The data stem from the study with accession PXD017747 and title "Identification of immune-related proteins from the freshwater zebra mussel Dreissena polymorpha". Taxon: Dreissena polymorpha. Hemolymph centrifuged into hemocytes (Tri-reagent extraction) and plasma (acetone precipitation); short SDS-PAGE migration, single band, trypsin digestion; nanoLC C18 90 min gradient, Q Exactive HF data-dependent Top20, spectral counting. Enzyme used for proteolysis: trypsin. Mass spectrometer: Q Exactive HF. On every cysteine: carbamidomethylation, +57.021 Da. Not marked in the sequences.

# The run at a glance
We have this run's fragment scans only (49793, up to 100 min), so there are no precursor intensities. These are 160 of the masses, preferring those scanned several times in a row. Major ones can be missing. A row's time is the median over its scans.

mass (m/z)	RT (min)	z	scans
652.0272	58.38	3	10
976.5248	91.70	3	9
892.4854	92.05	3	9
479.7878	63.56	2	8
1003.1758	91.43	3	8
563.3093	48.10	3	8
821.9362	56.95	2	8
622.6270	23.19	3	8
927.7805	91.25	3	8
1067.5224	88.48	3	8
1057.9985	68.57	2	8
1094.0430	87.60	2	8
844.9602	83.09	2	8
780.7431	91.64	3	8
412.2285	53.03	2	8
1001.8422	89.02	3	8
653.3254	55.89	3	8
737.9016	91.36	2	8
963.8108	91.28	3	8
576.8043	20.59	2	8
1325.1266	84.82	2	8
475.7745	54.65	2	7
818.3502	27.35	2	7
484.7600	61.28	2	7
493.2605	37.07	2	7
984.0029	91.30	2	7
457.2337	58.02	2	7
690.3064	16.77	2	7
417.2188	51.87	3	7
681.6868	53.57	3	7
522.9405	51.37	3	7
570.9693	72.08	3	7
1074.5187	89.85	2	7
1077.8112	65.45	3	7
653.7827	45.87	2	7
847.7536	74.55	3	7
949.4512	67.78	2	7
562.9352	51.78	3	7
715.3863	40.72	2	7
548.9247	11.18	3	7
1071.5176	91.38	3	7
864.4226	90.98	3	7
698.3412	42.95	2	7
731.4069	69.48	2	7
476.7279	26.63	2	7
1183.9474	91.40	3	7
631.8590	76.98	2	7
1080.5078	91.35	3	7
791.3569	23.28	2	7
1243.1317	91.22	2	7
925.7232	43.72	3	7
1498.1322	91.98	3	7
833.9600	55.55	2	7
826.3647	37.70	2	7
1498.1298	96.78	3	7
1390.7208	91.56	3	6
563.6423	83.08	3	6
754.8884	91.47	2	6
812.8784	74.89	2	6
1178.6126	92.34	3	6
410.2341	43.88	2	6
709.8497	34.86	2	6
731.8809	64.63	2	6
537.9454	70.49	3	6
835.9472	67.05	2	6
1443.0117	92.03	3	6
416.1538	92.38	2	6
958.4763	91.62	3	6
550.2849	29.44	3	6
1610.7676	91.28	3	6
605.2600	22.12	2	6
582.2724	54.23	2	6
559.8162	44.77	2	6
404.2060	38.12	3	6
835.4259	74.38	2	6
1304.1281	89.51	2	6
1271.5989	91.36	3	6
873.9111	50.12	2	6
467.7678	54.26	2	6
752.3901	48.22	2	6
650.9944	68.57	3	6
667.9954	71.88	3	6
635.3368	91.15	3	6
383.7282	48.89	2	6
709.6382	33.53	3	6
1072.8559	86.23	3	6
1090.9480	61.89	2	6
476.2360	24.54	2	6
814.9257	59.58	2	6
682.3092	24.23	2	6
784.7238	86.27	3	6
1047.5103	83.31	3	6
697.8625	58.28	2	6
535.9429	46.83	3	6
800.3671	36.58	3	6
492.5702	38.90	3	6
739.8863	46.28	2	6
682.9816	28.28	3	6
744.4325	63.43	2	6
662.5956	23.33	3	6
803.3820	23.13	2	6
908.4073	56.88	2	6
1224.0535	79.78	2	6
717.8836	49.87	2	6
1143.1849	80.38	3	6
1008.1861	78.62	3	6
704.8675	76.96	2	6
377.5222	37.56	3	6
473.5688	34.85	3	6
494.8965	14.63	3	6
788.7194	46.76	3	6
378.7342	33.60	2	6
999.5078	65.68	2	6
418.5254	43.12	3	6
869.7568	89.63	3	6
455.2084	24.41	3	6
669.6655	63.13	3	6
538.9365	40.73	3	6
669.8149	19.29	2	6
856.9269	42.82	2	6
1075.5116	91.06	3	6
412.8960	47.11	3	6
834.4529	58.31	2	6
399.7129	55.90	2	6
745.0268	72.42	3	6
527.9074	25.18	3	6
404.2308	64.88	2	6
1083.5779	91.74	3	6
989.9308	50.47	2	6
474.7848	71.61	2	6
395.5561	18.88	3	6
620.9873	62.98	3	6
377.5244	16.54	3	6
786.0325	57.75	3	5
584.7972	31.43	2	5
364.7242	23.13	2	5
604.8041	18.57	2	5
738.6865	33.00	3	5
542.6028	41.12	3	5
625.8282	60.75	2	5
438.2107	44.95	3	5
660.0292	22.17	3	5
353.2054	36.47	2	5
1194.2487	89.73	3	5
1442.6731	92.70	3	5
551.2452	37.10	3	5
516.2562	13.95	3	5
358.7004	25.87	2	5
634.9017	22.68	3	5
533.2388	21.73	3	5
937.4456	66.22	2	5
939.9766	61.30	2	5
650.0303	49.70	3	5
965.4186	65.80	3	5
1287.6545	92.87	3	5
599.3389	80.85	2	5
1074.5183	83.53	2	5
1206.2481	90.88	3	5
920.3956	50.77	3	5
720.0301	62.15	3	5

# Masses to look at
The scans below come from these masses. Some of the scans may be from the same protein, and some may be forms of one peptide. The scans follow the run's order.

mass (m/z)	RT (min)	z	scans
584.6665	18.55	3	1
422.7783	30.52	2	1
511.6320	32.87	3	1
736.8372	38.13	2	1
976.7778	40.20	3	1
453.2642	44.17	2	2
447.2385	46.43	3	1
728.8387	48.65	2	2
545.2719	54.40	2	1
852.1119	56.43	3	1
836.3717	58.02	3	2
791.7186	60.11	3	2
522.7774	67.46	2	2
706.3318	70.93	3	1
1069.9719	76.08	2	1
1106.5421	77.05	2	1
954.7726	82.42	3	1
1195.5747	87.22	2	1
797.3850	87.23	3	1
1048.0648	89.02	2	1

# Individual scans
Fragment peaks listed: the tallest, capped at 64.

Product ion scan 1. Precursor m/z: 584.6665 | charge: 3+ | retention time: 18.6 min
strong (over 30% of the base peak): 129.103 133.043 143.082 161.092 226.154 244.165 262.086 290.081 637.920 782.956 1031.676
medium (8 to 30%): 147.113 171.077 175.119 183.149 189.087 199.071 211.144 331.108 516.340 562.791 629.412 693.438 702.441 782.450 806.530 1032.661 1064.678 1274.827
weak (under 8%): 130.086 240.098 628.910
Ions assigned:
147.113	y1 +K
244.165	y2 +P
1064.678	y9
1274.827	y11 +PI
637.920	y11++
702.441	y12++ +E
782.450	y13++ +C
189.087	b2 +ST
129.103	y1-H2O
130.086	y1-NH3
226.154	y2-H2O
628.910	y11-H2O++
629.412	y11-NH3++
693.438	y12-H2O++
171.077	b2-H2O
331.108	b3-H2O
161.092	a2
183.149	int PI-CO
211.144	int PI
262.086	int TC
290.081	int CE
133.043	imm C(cam)
Top candidate: STCEPIITRPKPKPK, 90%

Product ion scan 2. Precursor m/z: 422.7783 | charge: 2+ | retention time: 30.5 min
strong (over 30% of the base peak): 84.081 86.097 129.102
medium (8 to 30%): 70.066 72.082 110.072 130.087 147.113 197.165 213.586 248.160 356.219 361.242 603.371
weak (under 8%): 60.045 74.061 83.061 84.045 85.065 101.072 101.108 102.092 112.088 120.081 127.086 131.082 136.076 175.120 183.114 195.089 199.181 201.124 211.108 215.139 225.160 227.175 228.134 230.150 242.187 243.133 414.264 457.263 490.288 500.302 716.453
Ions assigned:
147.113	y1 +K
248.160	y2 +T
361.242	y3 +L
490.288	y4 +E
603.371	y5 +L
716.453	y6 +I
242.187	b2 +KI
129.102	y1-H2O
130.087	y1-NH3
230.150	y2-H2O
225.160	b2-NH3
101.108	a1
414.264	precursor-NH3++
356.219	int ILE
457.263	int LELT
74.061	imm T
84.045	imm E-H2O
84.081	imm K-NH3
86.097	imm L/I
Top candidate: KILELTK, 99%

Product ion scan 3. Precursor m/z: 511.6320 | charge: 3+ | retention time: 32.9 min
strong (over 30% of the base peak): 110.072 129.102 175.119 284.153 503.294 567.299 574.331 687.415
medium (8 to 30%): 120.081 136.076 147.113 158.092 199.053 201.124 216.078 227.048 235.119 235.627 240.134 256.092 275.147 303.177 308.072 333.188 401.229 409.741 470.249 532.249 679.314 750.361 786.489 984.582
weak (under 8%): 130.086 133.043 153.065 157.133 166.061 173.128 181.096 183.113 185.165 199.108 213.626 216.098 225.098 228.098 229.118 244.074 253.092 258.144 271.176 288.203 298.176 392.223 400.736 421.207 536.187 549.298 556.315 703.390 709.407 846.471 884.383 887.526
Ions assigned:
175.119	y1 +R
288.203	y2 +I
503.294	y4 +SQ
574.331	y5 +A
687.415	y6 +L
786.489	y7 +V
887.526	y8 +T
984.582	y9 +P
421.207	b3 +KYE
549.298	b4 +K
846.471	b7 +PTV
158.092	y1-NH3
271.176	y2-NH3
556.315	y5-H2O
298.176	int PTV
136.076	imm Y
Top candidate: KYEKPTVLASQIR, 98%
Likely also present: CM(ox)LDIDSDPHSAR (3+), giving b2 308.072, y3 333.188, y4 470.249, b4 536.187, y5 567.299, y8 884.383

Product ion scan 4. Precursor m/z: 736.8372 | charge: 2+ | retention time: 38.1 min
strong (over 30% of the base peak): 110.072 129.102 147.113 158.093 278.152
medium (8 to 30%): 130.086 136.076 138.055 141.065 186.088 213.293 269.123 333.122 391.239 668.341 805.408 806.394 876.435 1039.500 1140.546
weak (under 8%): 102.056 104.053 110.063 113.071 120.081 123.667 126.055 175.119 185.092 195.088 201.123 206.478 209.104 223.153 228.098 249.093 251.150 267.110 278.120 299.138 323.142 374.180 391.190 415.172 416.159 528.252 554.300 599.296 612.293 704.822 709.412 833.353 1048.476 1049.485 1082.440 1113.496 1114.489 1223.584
Ions assigned:
147.113	y1 +K
278.152	y2 +M
391.239	y3 +L
554.300	y4 +Y
668.341	y5 +N
805.408	y6 +H
876.435	y7 +A
1039.500	y8 +Y
1140.546	y9 +T
186.088	b2 +NA
333.122	b3 +M(ox)
1082.440	b9
129.102	y1-H2O
130.086	y1-NH3
1223.584	y10-CH4SO
269.123	b3-CH4SO
416.159	b4-H2O
158.093	a2
209.104	int AH
415.172	int HNY
528.252	int HNYL
104.053	imm M
110.072	imm H
136.076	imm Y
Top candidate: NAM(ox)TYAHNYLMK, 99%

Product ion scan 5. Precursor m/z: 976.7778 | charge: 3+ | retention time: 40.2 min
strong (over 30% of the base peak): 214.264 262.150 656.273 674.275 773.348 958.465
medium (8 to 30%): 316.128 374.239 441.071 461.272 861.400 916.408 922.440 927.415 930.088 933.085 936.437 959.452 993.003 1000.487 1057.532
Ions assigned: -
Top candidate: unidentified

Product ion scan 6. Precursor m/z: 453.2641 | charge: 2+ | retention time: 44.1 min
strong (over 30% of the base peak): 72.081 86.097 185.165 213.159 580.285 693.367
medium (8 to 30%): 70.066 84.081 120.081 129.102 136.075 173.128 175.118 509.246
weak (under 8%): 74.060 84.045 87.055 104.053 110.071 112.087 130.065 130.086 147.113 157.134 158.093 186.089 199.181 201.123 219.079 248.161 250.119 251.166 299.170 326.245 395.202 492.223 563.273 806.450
Ions assigned:
175.118	y1 +R
395.202	y3 +YG
509.246	y4 +N
580.285	y5 +A
693.367	y6 +L
806.450	y7 +L
213.159	b2 +VL
326.245	b3 +L
158.093	y1-NH3
492.223	y4-NH3
185.165	a2
299.170	int LAN
72.081	imm V
86.097	imm L/I
87.055	imm N
112.087	imm R-NH3
136.075	imm Y
Top candidate: VLLANYGR, 99%

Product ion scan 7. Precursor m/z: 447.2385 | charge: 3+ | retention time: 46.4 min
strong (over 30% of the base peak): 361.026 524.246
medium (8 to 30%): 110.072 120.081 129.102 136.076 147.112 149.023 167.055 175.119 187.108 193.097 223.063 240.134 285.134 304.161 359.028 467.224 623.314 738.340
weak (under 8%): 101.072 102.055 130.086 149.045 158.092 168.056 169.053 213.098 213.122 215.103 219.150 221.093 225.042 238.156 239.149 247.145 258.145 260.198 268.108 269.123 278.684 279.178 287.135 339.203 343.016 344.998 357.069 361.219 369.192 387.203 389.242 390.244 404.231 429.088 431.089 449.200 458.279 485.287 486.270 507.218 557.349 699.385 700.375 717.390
Ions assigned:
175.119	y1 +R
304.161	y2 +E
467.224	y3 +Y
524.246	y4 +G
623.314	y5 +V
738.340	y6 +D
404.231	b3 +QKF
717.390	b6 +VVD
158.092	y1-NH3
287.135	y2-NH3
507.218	y4-NH3
239.149	b2-H2O
240.134	b2-NH3
120.081	b2-H2O++
387.203	b3-NH3
485.287	b4-H2O
486.270	b4-NH3
699.385	b6-H2O
101.072	a1
449.200	int VGYE
102.055	imm E
136.076	imm Y
Top candidate: QKFVVDVGYER, 99%

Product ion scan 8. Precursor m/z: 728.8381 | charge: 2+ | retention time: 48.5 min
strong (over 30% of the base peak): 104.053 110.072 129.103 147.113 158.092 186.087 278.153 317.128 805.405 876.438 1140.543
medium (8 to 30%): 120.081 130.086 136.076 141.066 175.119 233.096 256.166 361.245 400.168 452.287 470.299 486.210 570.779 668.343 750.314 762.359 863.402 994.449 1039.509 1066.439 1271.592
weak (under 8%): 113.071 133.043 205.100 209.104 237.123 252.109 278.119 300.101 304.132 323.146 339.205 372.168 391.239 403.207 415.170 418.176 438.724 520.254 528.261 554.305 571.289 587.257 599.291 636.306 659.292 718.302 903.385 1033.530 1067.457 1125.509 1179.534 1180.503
Compared with scan 4, the neutral mass is about 16.00 Da lighter. The peaks in common include scan 4's y2, y3, y4, y5, y6, y7, y8 and y9. Moved by the same mass: scan 4's b3 to 317.128, b9 to 1066.439.
Ions assigned:
147.113	y1 +K
278.153	y2 +M
391.239	y3 +L
554.305	y4 +Y
668.343	y5 +N
805.405	y6 +H
403.207	y6++
876.438	y7 +A
438.724	y7++
1039.509	y8 +Y
520.254	y8++
1140.543	y9 +T
570.779	y9++
1271.592	y10 +M
636.306	y10++
186.087	b2 +NA
317.128	b3 +M
418.176	b4 +T
903.385	b8
1066.439	b9 +Y
1179.534	b10 +L
129.103	y1-H2O
130.086	y1-NH3
300.101	b3-NH3
400.168	b4-H2O
158.092	a2
205.100	int MT-CO
209.104	int AH
233.096	int MT
252.109	int HN
304.132	int AMT
323.146	int AHN
372.168	int YAH
415.170	int HNY
486.210	int YAHN
528.261	int HNYL
104.053	imm M
110.072	imm H
136.076	imm Y
Top candidate: NAMTYAHNYLMK, 99%

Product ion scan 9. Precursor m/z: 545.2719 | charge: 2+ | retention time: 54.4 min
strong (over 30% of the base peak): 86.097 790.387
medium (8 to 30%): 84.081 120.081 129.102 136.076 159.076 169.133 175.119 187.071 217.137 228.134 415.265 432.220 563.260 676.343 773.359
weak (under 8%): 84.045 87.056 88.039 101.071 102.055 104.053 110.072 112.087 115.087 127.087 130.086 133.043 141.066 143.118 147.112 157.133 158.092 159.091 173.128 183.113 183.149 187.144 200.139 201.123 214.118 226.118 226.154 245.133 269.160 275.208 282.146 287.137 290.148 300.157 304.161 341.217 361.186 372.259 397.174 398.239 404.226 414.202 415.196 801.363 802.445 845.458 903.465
Ions assigned:
175.119	y1 +R
304.161	y2 +E
432.220	y3 +Q
563.260	y4 +M
676.343	y5 +L
790.387	y6 +N
903.465	y7 +I
187.071	b2 +DA
300.157	b3 +I
414.202	b4 +N
158.092	y1-NH3
287.137	y2-NH3
415.196	y3-NH3
773.359	y6-NH3
282.146	b3-H2O
397.174	b4-NH3
88.039	a1
159.076	a2
200.139	int IN-CO
217.137	int LM-CO
228.134	int IN
245.133	int LM
341.217	int INL
84.045	imm E-H2O
86.097	imm L/I
87.056	imm N
101.071	imm Q
102.055	imm E
104.053	imm M
112.087	imm R-NH3
Top candidate: DAINLMQER, 99%

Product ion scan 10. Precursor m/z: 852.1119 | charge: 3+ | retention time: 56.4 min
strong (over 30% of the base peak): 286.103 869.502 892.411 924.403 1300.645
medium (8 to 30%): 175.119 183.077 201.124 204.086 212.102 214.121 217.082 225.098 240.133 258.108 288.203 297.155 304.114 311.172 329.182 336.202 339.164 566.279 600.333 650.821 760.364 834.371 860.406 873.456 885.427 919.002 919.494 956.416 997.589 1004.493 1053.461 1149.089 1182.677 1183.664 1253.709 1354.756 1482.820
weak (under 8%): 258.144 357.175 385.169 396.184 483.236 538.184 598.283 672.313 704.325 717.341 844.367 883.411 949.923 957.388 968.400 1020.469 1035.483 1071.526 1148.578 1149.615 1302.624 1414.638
Ions assigned:
175.119	y1 +R
869.502	y7
997.589	y8 +K
1182.677	y10 +GQ
1253.709	y11 +A
1354.756	y12 +T
1482.820	y13 +Q
919.002	y16++ +PAW
1148.578	y21++
258.144	b2 +KE
717.341	b7
885.427	b9 +PA
1071.526	b10 +W
650.821	b12++ +QT
240.133	b2-H2O
483.236	int PAWQ
1149.089	y21++ isotope
Top candidate: KESAATEPAWQTAGQKPGLQIWR isolated at M+1, 75%; alternatively KESAATEPAWETAGQKPGLQIWR, 10%

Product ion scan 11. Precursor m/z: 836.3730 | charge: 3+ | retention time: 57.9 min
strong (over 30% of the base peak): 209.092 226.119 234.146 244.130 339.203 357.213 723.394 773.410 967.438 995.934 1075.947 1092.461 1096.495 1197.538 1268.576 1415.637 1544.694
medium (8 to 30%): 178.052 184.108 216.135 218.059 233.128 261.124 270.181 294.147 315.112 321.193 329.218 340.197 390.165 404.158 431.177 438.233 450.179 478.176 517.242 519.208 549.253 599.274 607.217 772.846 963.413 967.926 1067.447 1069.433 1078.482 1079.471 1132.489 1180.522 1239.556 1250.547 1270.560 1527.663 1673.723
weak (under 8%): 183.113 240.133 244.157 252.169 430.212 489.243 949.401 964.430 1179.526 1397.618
Ions assigned:
234.146	y2 +SK
438.233	y4 +GF
967.438	y8
1096.495	y9 +E
1197.538	y10 +T
599.274	y10++
1268.576	y11 +A
1415.637	y12 +F
1544.694	y13 +E
772.846	y13++
1673.723	y14 +E
995.934	y17++ +GPY
1075.947	y18++ +C
1132.489	y19++ +L
244.130	b2 +DK
357.213	b3 +L
517.242	b4 +C
963.413	b8
1092.461	b9 +E
1078.482	y9-H2O
1079.471	y9-NH3
1179.526	y10-H2O
1180.522	y10-NH3
1250.547	y11-H2O
1397.618	y12-H2O
1527.663	y13-NH3
1067.447	y18-NH3++
226.119	b2-H2O
339.203	b3-H2O
216.135	a2
329.218	a3
218.059	int CG
233.128	int PY-CO
261.124	int PY
315.112	int CGP
390.165	int PYE
431.177	int ATEE
478.176	int CGPY
519.208	int PYEE
Top candidate: DKLCGPYEEFATEEDREGFSK, 99%

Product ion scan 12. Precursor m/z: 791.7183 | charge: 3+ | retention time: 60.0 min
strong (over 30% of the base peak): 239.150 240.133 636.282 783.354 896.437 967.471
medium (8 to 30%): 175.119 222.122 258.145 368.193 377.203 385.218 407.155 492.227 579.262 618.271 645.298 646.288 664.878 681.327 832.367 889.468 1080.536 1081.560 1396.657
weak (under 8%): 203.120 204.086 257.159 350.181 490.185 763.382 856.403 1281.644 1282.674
Ions assigned:
377.203	y3 +TEK
492.227	y4 +D
579.262	y5 +S
636.282	y6 +G
783.354	y7 +F
896.437	y8 +L
967.471	y9 +A
1281.644	y12 +SNL
1396.657	y13 +D
257.159	b2 +QK
385.218	b3 +Q
258.145	y2-H2O
618.271	y6-H2O
239.150	b2-H2O
240.133	b2-NH3
368.193	b3-NH3
645.298	b5-H2O
646.288	b5-NH3
832.367	b6-NH3
407.155	int QYD
Top candidate: QKQYDWKDSNLALFGSDTEK, 99%

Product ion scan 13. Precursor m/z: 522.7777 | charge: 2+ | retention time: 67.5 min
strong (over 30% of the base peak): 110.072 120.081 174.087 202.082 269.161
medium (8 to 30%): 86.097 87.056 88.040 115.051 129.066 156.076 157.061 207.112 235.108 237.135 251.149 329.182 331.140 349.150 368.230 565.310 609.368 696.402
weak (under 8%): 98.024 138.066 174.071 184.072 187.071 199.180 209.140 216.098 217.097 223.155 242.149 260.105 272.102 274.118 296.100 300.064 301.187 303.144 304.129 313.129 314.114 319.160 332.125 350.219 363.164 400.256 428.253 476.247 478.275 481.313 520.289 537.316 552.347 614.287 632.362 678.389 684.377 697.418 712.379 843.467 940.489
Ions assigned:
696.402	y7
843.467	y8 +F
202.082	b2 +NS
349.150	b3 +F
237.135	y2-H2O
678.389	y7-H2O
184.072	b2-H2O
331.140	b3-H2O
332.125	b3-NH3
87.056	a1
174.087	a2
129.066	int GA
207.112	int SF-CO
217.097	int SF-H2O
235.108	int SF
242.149	int GAL
350.219	int LVH
86.097	imm L/I
110.072	imm H
120.081	imm F
Top candidate: NSFTGALVHV, 30%

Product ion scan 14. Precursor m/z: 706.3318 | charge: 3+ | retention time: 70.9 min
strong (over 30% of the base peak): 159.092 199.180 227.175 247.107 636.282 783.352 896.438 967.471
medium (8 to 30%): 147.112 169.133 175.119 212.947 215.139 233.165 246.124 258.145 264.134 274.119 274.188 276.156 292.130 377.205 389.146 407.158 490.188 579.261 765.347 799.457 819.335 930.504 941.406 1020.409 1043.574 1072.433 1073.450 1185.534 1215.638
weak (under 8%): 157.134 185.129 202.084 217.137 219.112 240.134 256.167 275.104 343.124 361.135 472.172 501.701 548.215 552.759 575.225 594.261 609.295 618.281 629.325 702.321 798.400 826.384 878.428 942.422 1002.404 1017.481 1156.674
Against scan 12, this peptide measures about 256.16 Da lighter. Recurring here: that scan's y3, y5, y6, y7, y8 and y9.
Ions assigned:
147.112	y1 +K
276.156	y2 +E
377.205	y3 +T
579.261	y5 +SD
636.282	y6 +G
783.352	y7 +F
896.438	y8 +L
967.471	y9 +A
609.295	y16+++
292.130	b2 +QY
407.158	b3 +D
258.145	y2-H2O
618.281	y6-H2O
765.347	y7-H2O
878.428	y8-H2O
274.119	b2-H2O
275.104	b2-NH3
389.146	b3-H2O
575.225	b4-H2O
819.335	b6-NH3
1020.409	b8-NH3
264.134	a2
157.134	int LA-CO
185.129	int LA
202.084	int SN
361.135	int GSDT
159.092	imm W
Top candidate: QYDWKDSNLALFGSDTEK, 99%

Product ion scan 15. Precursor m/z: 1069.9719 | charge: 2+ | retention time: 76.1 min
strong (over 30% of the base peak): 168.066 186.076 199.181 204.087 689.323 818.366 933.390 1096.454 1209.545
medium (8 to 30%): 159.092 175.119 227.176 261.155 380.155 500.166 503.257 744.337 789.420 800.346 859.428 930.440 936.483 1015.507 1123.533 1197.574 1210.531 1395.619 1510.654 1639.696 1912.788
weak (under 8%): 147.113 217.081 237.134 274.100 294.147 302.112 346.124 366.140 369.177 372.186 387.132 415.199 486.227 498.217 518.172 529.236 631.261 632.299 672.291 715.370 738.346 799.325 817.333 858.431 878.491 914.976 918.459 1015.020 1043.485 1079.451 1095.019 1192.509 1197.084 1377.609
Ions assigned:
147.113	y1 +K
261.155	y2 +N
503.257	y4 +NQ
632.299	y5 +E
689.323	y6 +G
818.366	y7 +E
933.390	y8 +D
1096.454	y9 +Y
1209.545	y10 +L
1395.619	y11 +W
1510.654	y12 +D
1639.696	y13 +E
1912.788	y16 +GDT
227.176	b2 +LL
744.337	b7
372.186	y3-NH3
486.227	y4-NH3
672.291	y6-NH3
800.346	y7-H2O
1192.509	y10-NH3
1377.609	y11-H2O
199.181	a2
217.081	int DT
302.112	int DW
346.124	int DTE
415.199	int DWL
159.092	imm W
Top candidate: LLGDTEDWLYDEGENQNK, 90%

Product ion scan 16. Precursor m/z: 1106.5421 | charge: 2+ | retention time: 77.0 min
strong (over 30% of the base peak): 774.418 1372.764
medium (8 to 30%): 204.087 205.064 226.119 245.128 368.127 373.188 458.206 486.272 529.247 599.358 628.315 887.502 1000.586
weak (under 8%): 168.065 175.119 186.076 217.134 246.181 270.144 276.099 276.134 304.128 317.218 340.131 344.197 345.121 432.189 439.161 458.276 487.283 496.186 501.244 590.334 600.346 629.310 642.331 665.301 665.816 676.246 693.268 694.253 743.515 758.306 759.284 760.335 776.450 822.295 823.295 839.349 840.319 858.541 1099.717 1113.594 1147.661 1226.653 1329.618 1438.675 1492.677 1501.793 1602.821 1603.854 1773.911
Ions assigned:
246.181	y2 +VK
317.218	y3 +A
590.334	y5 +CI
774.418	y7 +PS
887.502	y8 +I
1000.586	y9 +I
1147.661	y10 +F
1372.764	y12 +PQ
1773.911	y16
205.064	b2 +M(ox)G
368.127	b3 +Y
439.161	b4 +A
496.186	b5 +G
840.319	b8 +NTE
1438.675	b13
304.128	b3-CH4SO
432.189	b5-CH4SO
693.268	b7-H2O
694.253	b7-NH3
823.295	b8-NH3
340.131	a3
226.119	int PQ
276.134	int QF
345.121	int PSC
373.188	int PQF
458.206	int IPSC
486.272	int PQFI
529.247	int PSCIA
599.358	int PQFII
628.315	int PSCIAV
Top candidate: M(ox)GYAGNTEPQFIIPSCIAVK, 99%

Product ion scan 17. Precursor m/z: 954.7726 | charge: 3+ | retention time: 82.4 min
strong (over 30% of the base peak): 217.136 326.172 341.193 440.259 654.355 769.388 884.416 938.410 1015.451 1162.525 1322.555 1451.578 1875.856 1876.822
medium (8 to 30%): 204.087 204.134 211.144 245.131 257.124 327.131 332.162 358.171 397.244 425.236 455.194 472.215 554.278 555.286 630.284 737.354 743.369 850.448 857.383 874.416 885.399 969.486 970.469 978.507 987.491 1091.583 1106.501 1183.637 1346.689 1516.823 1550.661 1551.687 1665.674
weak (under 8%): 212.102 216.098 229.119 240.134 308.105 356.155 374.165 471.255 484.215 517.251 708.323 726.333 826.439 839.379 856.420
Ions assigned:
204.134	y2 +GK
341.193	y3 +H
440.259	y4 +V
555.286	y5 +D
654.355	y6 +V
769.388	y7 +D
884.416	y8 +D
1015.451	y9 +M
1162.525	y10 +F
1322.555	y11 +C
1451.578	y12 +E
1550.661	y13 +V
1665.674	y14 +D
1875.856	y16 +PL
938.410	y16++
245.131	b2 +LM
332.162	b3 +S
517.251	b5 +AN
874.416	b8 +TQQ
987.491	b9 +I
857.383	b8-NH3
969.486	b9-H2O
970.469	b9-NH3
217.136	a2
211.144	int IP
216.098	int NT
229.119	int LD
257.124	int QQ
308.105	int CF
326.172	int PLD
358.171	int TQQ
374.165	int SANT
425.236	int PLDV
471.255	int TQQI
472.215	int NTQQ
554.278	int PLDVE
Top candidate: LMSANTQQIPLDVECFMDDVDVHGK, 99%

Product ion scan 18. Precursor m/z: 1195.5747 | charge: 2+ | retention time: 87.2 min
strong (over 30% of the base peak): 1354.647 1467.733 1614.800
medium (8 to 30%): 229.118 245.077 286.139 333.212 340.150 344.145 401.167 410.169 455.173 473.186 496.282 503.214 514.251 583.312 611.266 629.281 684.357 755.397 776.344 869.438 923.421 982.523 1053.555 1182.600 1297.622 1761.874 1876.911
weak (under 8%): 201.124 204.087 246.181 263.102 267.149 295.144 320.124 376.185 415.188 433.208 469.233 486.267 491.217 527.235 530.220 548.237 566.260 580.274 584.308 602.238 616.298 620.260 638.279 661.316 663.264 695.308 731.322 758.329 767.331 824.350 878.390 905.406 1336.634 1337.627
Ions assigned:
246.181	y2 +VK
333.212	y3 +S
496.282	y4 +Y
583.312	y5 +S
684.357	y6 +T
755.397	y7 +A
869.438	y8 +N
982.523	y9 +L
1053.555	y10 +A
1182.600	y11 +E
1297.622	y12 +D
1354.647	y13 +G
1467.733	y14 +I
1614.800	y15 +F
1761.874	y16 +F
1876.911	y17 +D
286.139	b3 +GVE
401.167	b4 +D
514.251	b5 +L
629.281	b6 +D
776.344	b7 +F
923.421	b8 +F
1336.634	y13-H2O
1337.627	y13-NH3
611.266	b6-H2O
758.329	b7-H2O
905.406	b8-H2O
201.124	int VE-CO
229.118	int VE
245.077	int ED
263.102	int DF
267.149	int FF-CO
295.144	int FF
344.145	int VED
376.185	int LDF
410.169	int DFF
433.208	int FIGD
473.186	int EDLD
491.217	int DLDF
Top candidate: GVEDLDFFIGDEALNATSYSVK, 99%

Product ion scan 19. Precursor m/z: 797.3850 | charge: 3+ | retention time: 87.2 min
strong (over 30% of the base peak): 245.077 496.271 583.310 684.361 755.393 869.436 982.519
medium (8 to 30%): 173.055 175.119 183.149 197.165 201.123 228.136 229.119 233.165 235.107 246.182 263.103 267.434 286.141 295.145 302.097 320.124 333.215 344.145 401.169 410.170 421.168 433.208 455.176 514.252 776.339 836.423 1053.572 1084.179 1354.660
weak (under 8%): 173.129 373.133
The same neutral mass as scan 18, at another charge and at about the same time. Recurring here: scan 18's y4, y5, y6, y7, y8, y9, y10 and y13.
Ions assigned:
246.182	y2 +VK
333.215	y3 +S
496.271	y4 +Y
583.310	y5 +S
684.361	y6 +T
755.393	y7 +A
869.436	y8 +N
982.519	y9 +L
1053.572	y10 +A
1354.660	y13 +GDE
286.141	b3 +GVE
401.169	b4 +D
514.252	b5 +L
776.339	b7 +DF
173.055	int GD
201.123	int VE-CO
228.136	int LN
229.119	int VE
235.107	int DF-CO
245.077	int ED
263.103	int DF
295.145	int FF
302.097	int GDE
344.145	int VED
410.170	int DFF
433.208	int FIGD
Top candidate: GVEDLDFFIGDEALNATSYSVK, 99%

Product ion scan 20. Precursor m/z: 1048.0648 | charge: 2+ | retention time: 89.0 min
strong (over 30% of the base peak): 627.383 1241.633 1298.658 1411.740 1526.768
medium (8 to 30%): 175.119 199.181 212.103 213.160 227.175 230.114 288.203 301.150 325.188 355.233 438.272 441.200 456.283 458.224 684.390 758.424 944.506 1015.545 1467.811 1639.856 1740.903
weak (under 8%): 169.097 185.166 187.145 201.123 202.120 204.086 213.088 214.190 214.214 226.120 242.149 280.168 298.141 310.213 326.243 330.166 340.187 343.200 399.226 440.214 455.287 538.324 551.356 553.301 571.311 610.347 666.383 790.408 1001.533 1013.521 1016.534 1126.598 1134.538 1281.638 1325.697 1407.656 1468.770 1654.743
Ions assigned:
175.119	y1 +R
288.203	y2 +I
627.383	y5 +PLE
758.424	y6 +M
944.506	y7 +W
1015.545	y8 +A
1241.633	y10 +PE
1298.658	y11 +G
1411.740	y12 +L
1526.768	y13 +D
1639.856	y14 +L
1740.903	y15 +T
227.175	b2 +LI
355.233	b3 +Q
456.283	b4 +T
684.390	b6 +LD
1468.770	b13
610.347	y5-NH3
1281.638	y11-NH3
438.272	b4-H2O
551.356	b5-H2O
666.383	b6-H2O
199.181	a2
202.120	int QT-CO
212.103	int QT-H2O
230.114	int QT
242.149	int IQ
298.141	int PEA
325.188	int IQT-H2O
330.166	int TLD
340.187	int PLE
343.200	int IQT
399.226	int LDLG
458.224	int QTLD
Top candidate: LIQTLDLGPEAWMPLEIR, 99%

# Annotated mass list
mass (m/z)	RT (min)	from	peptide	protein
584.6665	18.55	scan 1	STCEPIITRPKPKPK	Uncharacterized protein (A0A9D4KHY8)
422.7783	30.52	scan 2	KILELTK	Uncharacterized protein (A0A9D4KHY8)
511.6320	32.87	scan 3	KYEKPTVLASQIR	Uncharacterized protein (A0A9D4KHY8)
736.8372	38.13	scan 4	NAM(ox)TYAHNYLMK	Actin-modulator (A0A9D4GPX7)
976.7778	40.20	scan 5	unlabelled	-
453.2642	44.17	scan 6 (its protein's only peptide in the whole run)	VLLANYGR	SUEL-type lectin domain-containing protein (A0A9D3YDX6) (rests on one peptide)
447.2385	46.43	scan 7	QKFVVDVGYER	Actin-related protein 3 (A0A9D4C722)
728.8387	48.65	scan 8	NAMTYAHNYLMK	Actin-modulator (A0A9D4GPX7)
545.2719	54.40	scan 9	DAINLMQER	Uncharacterized protein (A0A9D4KHY8)
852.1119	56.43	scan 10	KESAATEPAWQTAGQKPGLQIWR isolated at M+1 (uncertain)	a variant or close relative of Actin-modulator (A0A9D4GPX7), if the peptide is right
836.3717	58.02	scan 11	DKLCGPYEEFATEEDREGFSK	Uncharacterized protein (A0A9D4KHY8)
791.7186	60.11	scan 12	QKQYDWKDSNLALFGSDTEK	Actin-modulator (A0A9D4GPX7)
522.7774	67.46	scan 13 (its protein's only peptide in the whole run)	NSFTGALVHV (only a guess)	C1q domain-containing protein (A0A9D4JC14), if the peptide is right (rests on one peptide)
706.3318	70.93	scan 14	QYDWKDSNLALFGSDTEK	Actin-modulator (A0A9D4GPX7)
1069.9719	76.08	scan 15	LLGDTEDWLYDEGENQNK	Uncharacterized protein (A0A9D4KHY8)
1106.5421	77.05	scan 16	M(ox)GYAGNTEPQFIIPSCIAVK	Actin-related protein 3 (A0A9D4C722)
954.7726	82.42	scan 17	LMSANTQQIPLDVECFMDDVDVHGK	Uncharacterized protein (A0A9D4KHY8)
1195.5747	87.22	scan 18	GVEDLDFFIGDEALNATSYSVK	Actin-related protein 3 (A0A9D4C722)
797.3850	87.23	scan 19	GVEDLDFFIGDEALNATSYSVK	Actin-related protein 3 (A0A9D4C722)
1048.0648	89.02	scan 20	LIQTLDLGPEAWMPLEIR	Methanethiol oxidase (A0A9D4GA85)

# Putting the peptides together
- Scans 1, 2, 3, 9, 11, 15 and 17: 7 peptides of Uncharacterized protein (DPMN_113168, A0A9D4KHY8). These scans cover residues 278-302, 325-331, 607-615, 645-683, 772-784 and 792-806 of its 855 residues.
- Scans 4, 8, 12 and 14: 3 peptides of Actin-modulator (DPMN_121119, A0A9D4GPX7). These scans cover residues 6-25 and 329-340 of its 366 residues. Scan 10 may belong here too.
- Scans 7, 16, 18 and 19: 3 peptides of Actin-related protein 3 (DPMN_061012, A0A9D4C722). These scans cover residues 19-38, 54-75 and 265-275 of its 418 residues.